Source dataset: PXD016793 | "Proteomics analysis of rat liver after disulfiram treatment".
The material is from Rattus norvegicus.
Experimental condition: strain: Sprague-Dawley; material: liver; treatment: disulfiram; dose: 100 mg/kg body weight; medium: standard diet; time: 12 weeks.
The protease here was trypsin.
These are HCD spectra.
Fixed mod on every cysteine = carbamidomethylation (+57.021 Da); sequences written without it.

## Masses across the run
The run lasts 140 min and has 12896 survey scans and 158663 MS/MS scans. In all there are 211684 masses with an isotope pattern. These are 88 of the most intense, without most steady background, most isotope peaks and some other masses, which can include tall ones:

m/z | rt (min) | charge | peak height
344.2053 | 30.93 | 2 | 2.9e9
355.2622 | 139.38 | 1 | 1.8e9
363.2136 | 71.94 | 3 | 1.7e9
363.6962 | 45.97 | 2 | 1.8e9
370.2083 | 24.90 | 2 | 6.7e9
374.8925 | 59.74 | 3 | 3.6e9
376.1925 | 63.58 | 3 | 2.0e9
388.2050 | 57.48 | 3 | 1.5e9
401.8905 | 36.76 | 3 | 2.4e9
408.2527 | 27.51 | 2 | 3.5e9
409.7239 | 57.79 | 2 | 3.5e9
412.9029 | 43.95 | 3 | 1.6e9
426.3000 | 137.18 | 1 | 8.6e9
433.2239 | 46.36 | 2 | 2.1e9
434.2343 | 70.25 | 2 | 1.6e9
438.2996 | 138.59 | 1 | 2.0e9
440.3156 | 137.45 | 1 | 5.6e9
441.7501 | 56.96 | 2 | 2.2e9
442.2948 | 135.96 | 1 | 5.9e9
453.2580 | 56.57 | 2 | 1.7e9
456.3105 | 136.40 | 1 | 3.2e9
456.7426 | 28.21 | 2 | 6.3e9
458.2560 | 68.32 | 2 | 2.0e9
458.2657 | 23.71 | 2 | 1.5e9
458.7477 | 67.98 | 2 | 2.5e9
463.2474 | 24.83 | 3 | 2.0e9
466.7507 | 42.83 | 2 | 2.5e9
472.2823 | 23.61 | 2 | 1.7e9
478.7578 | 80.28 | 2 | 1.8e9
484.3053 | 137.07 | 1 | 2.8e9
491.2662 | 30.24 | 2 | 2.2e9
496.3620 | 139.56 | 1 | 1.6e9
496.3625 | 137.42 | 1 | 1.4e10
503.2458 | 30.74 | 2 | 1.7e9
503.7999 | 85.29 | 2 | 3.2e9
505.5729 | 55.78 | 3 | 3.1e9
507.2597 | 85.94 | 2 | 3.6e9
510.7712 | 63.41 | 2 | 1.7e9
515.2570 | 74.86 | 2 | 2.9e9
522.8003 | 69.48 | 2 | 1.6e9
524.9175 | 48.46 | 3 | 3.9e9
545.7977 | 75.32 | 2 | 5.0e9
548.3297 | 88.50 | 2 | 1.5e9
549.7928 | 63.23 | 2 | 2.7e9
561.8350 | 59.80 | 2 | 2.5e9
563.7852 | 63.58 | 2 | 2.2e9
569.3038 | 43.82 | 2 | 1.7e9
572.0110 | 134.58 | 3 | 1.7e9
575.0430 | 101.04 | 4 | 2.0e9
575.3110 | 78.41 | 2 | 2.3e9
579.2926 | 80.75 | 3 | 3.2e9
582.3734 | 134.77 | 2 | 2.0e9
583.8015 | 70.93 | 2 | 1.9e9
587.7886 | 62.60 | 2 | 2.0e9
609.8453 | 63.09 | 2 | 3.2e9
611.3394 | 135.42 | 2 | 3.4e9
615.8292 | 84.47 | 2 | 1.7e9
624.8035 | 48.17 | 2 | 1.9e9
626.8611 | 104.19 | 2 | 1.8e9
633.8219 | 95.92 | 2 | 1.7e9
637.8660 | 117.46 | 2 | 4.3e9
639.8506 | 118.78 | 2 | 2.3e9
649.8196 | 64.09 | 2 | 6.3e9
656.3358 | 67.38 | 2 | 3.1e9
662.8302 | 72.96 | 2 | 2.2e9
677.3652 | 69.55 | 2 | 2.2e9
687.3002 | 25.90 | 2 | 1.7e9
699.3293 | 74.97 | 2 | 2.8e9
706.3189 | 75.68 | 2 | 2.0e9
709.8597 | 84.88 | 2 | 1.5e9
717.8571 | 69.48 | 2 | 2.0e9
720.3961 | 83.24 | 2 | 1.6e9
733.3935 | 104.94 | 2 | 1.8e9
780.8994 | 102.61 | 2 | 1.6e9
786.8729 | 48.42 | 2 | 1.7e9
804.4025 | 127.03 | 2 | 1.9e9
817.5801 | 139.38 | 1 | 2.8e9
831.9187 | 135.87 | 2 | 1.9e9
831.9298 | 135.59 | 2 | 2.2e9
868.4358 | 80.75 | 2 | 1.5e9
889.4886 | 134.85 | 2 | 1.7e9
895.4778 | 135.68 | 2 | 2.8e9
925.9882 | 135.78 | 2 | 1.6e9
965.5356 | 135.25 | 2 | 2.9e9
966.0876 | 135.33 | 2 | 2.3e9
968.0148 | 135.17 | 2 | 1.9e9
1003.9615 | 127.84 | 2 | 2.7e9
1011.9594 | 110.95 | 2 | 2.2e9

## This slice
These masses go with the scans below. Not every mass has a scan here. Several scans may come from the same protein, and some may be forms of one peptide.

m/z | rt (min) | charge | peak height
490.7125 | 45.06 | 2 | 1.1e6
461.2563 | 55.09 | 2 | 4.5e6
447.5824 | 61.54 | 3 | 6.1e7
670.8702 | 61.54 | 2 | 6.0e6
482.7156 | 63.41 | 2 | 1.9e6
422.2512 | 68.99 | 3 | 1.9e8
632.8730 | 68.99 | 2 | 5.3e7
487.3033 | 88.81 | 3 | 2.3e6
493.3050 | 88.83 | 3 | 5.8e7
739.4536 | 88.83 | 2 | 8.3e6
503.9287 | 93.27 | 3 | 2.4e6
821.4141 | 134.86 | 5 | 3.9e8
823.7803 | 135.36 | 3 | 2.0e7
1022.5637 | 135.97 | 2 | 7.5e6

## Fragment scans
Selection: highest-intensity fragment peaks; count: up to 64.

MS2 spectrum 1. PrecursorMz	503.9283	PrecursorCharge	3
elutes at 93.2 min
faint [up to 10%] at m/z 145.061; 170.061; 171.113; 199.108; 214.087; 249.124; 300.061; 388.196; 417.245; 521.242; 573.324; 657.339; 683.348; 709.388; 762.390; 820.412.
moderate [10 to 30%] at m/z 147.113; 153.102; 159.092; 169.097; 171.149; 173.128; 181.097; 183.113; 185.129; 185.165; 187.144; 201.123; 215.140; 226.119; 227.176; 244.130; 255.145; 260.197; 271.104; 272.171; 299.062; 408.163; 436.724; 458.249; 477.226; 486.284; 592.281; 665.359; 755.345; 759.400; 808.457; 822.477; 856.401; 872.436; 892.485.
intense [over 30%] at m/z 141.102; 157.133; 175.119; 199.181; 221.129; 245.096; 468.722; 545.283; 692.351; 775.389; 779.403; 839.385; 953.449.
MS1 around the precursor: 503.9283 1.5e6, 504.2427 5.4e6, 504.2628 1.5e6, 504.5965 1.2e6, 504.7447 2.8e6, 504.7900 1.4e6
Shortlist:
1. GSVVTIPTYALHHD	90%
Peaks accounted for:
953.449 → y8
226.119 → b3-H2O
244.130 → b3
271.104 → y2
477.226 → y8²⁺
592.281 → y5
408.163 → y3
856.401 → y7
755.345 → y6
145.061 → b2
521.242 → y4

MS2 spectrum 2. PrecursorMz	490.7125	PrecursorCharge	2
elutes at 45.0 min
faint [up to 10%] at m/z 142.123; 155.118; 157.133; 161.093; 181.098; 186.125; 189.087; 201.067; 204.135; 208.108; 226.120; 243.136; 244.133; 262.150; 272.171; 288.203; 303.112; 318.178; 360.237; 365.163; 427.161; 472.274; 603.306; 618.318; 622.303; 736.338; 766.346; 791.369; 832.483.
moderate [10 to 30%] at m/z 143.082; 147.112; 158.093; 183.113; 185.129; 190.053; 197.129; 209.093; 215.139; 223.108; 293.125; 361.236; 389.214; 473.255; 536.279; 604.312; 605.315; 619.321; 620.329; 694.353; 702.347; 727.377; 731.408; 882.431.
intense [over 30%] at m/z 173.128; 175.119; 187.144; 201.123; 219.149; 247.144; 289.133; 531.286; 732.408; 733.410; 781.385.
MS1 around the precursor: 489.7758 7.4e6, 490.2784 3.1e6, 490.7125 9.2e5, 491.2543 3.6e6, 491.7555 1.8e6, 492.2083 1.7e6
Shortlist:
1. (ac)-M(ox)DASM(ox)VPR	90%
Peaks accounted for:
175.119 → y1
190.053 → b1
727.377 → y7-CH4SO
605.315 → y5
158.093 → y1-NH3
791.369 → y7
272.171 → y2
Another precursor seems to contribute: VTSYGGELR [z=2] - b2 201.123, y2 288.203, y5 531.286, y6 694.353, y7 781.385, y8 882.431

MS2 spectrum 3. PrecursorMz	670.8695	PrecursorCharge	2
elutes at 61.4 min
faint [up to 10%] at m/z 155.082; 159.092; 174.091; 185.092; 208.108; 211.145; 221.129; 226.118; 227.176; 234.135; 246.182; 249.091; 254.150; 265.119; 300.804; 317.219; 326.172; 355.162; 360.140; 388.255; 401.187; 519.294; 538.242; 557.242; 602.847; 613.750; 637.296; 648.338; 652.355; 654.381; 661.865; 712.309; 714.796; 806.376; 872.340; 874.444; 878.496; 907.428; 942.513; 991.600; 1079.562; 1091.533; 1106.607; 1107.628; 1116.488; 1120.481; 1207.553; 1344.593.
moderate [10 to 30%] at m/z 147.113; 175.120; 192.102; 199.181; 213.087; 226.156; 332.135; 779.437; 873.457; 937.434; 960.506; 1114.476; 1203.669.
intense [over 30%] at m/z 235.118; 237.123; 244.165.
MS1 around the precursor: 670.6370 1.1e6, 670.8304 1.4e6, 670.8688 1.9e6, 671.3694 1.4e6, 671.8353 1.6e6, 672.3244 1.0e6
Shortlist:
1. HPDLVVEVAHPK	99%
Peaks accounted for:
244.165 → y2
235.118 → b2
147.113 → y1
960.506 → b9
226.156 → y2-H2O
1203.669 → y11
779.437 → y7
332.135 → b3-H2O
661.865 → precursor-H2O²⁺
1106.607 → y10
991.600 → y9
1079.562 → b10-H2O
942.513 → b9-H2O
878.496 → y8
326.172 → int. PDL
Another precursor seems to contribute: TYPGVM(ox)HSSCPQEMAAVK [z=3] - y2 246.182, b2 265.119, y3 317.219, y4 388.255, y5 519.294, y6 648.338, y12 1344.593

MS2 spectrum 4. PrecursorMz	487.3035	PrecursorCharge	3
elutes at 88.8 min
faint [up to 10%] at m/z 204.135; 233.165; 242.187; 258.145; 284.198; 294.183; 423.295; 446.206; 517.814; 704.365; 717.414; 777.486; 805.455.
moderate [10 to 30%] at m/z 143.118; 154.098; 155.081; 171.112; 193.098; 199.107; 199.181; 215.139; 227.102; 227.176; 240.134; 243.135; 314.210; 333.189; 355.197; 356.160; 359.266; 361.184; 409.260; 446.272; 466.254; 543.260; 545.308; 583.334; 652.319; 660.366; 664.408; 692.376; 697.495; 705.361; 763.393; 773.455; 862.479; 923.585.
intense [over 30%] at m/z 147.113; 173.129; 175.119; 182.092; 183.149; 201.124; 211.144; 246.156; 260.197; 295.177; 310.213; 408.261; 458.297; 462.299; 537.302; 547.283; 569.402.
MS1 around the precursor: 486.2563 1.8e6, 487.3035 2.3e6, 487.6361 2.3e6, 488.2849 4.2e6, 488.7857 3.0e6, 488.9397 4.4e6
Shortlist:
1. QAILE(-h2o)PEKPIVLK	90%
Peaks accounted for:
537.302 → b5
147.113 → y1
182.092 → b2-H2O
569.402 → y5
295.177 → b3-H2O
408.261 → b4-H2O
260.197 → y2
310.213 → int. PIV
462.299 → y8²⁺
763.393 → b7
923.585 → y8
697.495 → y6
359.266 → y3
355.197 → int. PEK
242.187 → y2-H2O
517.814 → y9²⁺
423.295 → int. PIVL

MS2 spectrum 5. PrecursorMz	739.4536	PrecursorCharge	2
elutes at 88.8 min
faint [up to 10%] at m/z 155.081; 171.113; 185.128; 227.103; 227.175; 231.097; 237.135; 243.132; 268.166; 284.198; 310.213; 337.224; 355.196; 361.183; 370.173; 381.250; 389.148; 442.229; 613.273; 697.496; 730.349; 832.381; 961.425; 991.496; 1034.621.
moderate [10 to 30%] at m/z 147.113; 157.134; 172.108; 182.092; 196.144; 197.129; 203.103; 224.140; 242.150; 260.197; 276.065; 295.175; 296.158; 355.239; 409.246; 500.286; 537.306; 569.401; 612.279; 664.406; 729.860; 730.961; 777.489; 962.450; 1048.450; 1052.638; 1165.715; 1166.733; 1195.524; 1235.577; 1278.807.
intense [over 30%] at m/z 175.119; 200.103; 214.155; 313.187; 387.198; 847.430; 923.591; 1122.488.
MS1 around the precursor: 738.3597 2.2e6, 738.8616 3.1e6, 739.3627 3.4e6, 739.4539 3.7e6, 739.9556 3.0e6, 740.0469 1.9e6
Relative to scan 4, this peptide measures about 18.00 Da heavier. Shared peaks include scan 4's y1, y2, y5, y6 and y8.
Shortlist:
1. QAILEPEKPIVLK	99%
Peaks accounted for:
923.591 → y8
313.187 → b3
200.103 → b2
147.113 → y1
1165.715 → y10
569.401 → y5
1052.638 → y9
260.197 → y2
172.108 → a2
182.092 → b2-H2O
537.306 → b5-H2O
296.158 → b3-NH3
664.406 → int. PEKPIV
1278.807 → y11
409.246 → b4-NH3
295.175 → b3-H2O
355.196 → int. PEK
310.213 → int. PIV
697.496 → y6
1034.621 → y9-H2O
Another precursor seems to contribute: QLICDPSYIPDR [z=2] - y1 175.119, b2 242.150, y3 387.198, y4 500.286, y7 847.430, y9 1122.488, y10 1235.577

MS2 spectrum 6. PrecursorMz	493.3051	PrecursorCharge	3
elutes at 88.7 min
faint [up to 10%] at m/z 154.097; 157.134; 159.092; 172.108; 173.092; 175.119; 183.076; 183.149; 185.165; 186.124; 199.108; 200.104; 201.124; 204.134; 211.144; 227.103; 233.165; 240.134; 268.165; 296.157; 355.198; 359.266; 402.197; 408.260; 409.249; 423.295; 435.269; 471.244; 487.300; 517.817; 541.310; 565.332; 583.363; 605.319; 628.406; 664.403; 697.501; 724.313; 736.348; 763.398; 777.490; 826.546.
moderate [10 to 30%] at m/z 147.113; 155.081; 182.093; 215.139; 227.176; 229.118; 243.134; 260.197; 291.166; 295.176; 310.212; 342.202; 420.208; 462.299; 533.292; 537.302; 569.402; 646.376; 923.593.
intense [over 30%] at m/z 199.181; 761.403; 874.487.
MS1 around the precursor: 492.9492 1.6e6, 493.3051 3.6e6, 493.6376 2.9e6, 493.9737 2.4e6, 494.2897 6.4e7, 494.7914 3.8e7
The same neutral mass as scan 5, in a different charge state and at about the same time. Recurring here: that scan's b2, y1, y2, y5, y6 and y8.
Shortlist:
1. QAILEPEKPIVLK	99%
Peaks accounted for:
147.113 → y1
462.299 → y8²⁺
569.402 → y5
923.593 → y8
537.302 → b5-H2O
260.197 → y2
182.093 → b2-H2O
310.212 → int. PIV
295.176 → b3-H2O
517.817 → y9-H2O²⁺
408.260 → b4-H2O
697.501 → y6
355.198 → int. PEK
664.403 → int. PEKPIV
763.398 → b7-H2O
172.108 → a2
296.157 → b3-NH3
826.546 → y7
583.363 → y10²⁺
487.300 → precursor-H2O³⁺
200.104 → b2
183.076 → b2-NH3
359.266 → y3
423.295 → int. PIVL
409.249 → b4-NH3
565.332 → int. PEKPI
Another precursor seems to contribute: ILDLIESGK [z=2] - y2 204.134, b2 227.176, y3 291.166, b3 342.202, y4 420.208, y5 533.292, y6 646.376, y7 761.403, y8 874.487

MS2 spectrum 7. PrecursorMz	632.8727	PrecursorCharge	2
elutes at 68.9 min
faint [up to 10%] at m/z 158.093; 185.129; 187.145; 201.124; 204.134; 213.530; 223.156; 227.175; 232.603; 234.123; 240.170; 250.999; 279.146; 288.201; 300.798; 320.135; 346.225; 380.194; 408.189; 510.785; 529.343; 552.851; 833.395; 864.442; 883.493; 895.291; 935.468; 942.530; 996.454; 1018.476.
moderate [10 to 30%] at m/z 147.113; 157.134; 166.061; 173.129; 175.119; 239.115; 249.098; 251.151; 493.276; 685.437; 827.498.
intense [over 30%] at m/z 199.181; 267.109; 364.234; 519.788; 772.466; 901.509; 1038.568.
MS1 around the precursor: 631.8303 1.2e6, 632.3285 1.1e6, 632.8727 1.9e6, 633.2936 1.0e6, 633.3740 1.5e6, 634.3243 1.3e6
Shortlist:
1. IIHESGVQILR	99%
Peaks accounted for:
901.509 → y8
772.466 → y7
1038.568 → y9
519.788 → y9²⁺
267.109 → int. HE
364.234 → b3
199.181 → a2
175.119 → y1
685.437 → y6
239.115 → int. HE-CO
251.151 → int. IH
249.098 → int. HE-H2O
493.276 → b4
227.175 → b2
346.225 → b3-H2O
529.343 → y4
883.493 → y8-H2O
158.093 → y1-NH3
288.201 → y2
380.194 → int. IHE
510.785 → y9-H2O²⁺
223.156 → int. IH-CO

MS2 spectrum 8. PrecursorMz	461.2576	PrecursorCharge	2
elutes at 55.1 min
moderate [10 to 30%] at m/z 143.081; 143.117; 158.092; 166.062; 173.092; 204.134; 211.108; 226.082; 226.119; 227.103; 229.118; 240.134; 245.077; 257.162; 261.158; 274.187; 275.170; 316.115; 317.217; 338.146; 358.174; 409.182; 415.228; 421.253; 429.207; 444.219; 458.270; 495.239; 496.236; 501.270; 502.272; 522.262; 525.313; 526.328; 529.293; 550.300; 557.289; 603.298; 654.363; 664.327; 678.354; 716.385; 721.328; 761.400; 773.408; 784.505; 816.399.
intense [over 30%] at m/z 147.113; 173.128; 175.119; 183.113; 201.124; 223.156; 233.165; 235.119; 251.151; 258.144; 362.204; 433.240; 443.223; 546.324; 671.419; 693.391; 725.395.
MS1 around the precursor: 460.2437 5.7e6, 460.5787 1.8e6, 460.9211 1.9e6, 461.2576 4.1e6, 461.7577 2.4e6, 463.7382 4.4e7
Shortlist:
1. EVFLASQK	99%
Peaks accounted for:
201.124 → a2
433.240 → y4
147.113 → y1
693.391 → y6
362.204 → y3
546.324 → y5
258.144 → y2-NH3
257.162 → y2-H2O
275.170 → y2
229.118 → b2
358.174 → b3-H2O
529.293 → y5-NH3
415.228 → y4-H2O
211.108 → b2-H2O

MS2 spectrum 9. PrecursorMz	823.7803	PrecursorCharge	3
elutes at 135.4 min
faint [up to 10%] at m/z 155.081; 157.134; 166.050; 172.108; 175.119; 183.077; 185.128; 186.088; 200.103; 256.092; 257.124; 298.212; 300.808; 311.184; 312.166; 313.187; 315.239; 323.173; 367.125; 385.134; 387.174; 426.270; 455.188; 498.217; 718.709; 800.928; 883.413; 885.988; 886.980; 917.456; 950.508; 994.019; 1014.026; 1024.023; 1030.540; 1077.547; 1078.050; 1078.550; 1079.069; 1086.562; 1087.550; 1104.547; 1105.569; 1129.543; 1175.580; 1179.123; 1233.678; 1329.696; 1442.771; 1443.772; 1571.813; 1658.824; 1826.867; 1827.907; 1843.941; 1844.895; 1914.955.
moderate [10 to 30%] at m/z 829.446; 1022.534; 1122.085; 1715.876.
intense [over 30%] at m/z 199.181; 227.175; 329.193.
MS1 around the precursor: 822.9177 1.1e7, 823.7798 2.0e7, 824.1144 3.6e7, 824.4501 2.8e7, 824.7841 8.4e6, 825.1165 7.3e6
Shortlist:
1. LLAQGSELGLELVFVWNRDPGR	90%
Peaks accounted for:
329.193 → y3
199.181 → a2
227.175 → b2
1022.534 → y18²⁺
1122.085 → y20²⁺
829.446 → y14²⁺
200.103 → int. AQ
175.119 → y1
1086.562 → y19²⁺
298.212 → b3
994.019 → y17²⁺
885.988 → y15²⁺
1078.550 → y19-NH3²⁺ isotope
312.166 → y3-NH3
1078.050 → y19-NH3²⁺
950.508 → y16²⁺
1129.543 → y9-NH3
257.124 → int. AQG
313.187 → int. LAQ
185.128 → int. LA
155.081 → int. PG
883.413 → y7-NH3
157.134 → int. LA-CO
186.088 → int. QG
1014.026 → y18-NH3²⁺
800.928 → y13²⁺
426.270 → b4
311.184 → y3-H2O
1077.547 → y19-H2O²⁺
172.108 → int. AQ-CO

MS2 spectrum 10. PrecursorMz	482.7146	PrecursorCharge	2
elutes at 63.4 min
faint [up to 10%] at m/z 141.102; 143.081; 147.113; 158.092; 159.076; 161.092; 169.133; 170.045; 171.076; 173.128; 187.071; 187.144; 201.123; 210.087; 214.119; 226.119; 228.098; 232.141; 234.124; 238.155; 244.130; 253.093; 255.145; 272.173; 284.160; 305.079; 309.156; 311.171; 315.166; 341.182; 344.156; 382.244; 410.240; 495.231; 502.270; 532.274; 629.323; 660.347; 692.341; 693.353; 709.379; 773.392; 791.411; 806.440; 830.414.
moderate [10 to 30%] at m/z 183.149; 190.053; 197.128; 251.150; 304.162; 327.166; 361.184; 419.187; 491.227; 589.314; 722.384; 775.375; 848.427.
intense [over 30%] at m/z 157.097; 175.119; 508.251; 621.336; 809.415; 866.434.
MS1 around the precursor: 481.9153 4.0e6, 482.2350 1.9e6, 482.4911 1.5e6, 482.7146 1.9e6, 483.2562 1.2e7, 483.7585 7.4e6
Against scan 2, the neutral mass is about 16.00 Da lighter. Shared peaks include that scan's b1, y1 and y2. Moved by the same mass: that scan's y5 to 589.314, y7 to 775.375.
Shortlist:
1. (ac)-M(ox)DASMVPR	90%
Peaks accounted for:
175.119 → y1
190.053 → b1
775.375 → y7
589.314 → y5
158.092 → y1-NH3
272.173 → y2
255.145 → y2-NH3
660.347 → y6
305.079 → b2

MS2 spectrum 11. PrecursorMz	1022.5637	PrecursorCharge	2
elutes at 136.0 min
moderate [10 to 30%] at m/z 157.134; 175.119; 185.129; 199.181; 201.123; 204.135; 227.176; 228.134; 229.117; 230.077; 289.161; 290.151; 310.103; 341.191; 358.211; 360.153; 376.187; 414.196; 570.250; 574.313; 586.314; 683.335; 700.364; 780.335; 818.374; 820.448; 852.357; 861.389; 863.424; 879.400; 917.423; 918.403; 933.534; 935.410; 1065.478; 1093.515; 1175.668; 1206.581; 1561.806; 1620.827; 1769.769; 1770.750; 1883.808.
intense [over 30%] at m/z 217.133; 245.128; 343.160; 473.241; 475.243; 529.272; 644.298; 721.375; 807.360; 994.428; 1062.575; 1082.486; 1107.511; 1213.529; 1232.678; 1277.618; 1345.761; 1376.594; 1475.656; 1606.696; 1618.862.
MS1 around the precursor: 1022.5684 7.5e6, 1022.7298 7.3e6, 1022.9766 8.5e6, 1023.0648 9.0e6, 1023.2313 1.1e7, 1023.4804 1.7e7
Shortlist:
1. LLAQGSELGLELVFVWNR	99%
Peaks accounted for:
1232.678 → y10
721.375 → y5
1618.862 → y14
475.243 → y3
1345.761 → y11
1062.575 → y8
227.176 → b2
933.534 → y7
199.181 → a2
574.313 → y4
175.119 → y1
1175.668 → y9
820.448 → y6
289.161 → y2

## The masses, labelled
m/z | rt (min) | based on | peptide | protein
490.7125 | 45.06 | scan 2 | (ac)-M(ox)DASM(ox)VPR | Aspdh
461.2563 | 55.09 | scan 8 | EVFLASQK | Mrps16
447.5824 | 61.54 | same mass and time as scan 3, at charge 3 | HPDLVVEVAHPK | Aspdh
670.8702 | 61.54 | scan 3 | HPDLVVEVAHPK | Aspdh
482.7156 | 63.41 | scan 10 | (ac)-M(ox)DASMVPR | Aspdh
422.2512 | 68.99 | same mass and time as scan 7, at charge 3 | IIHESGVQILR | Aspdh
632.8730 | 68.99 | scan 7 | IIHESGVQILR | Aspdh
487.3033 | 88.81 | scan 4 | QAILE(-h2o)PEKPIVLK | Cyp3a2
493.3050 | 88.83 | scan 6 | QAILEPEKPIVLK | Cyp3a2
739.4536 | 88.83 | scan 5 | QAILEPEKPIVLK | Cyp3a2
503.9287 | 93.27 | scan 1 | GSVVTIPTYALHHD | Cyp3a2
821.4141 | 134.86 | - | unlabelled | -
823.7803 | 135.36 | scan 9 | LLAQGSELGLELVFVWNRDPGR | Aspdh
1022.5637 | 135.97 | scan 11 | LLAQGSELGLELVFVWNR | Aspdh

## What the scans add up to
- Scans 1, 4, 5 and 6: 2 peptides of Cytochrome P450 3A2 (Cyp3a2, P05183). These scans cover residues 392-405 and 481-493 of its 504 residues.
- Scans 2, 3, 7, 9, 10 and 11: 5 peptides of Aspartate dehydrogenase domain-containing protein (Aspdh, Q5I0J9). These scans cover residues 1-8, 29-50 and 71-93 of its 297 residues.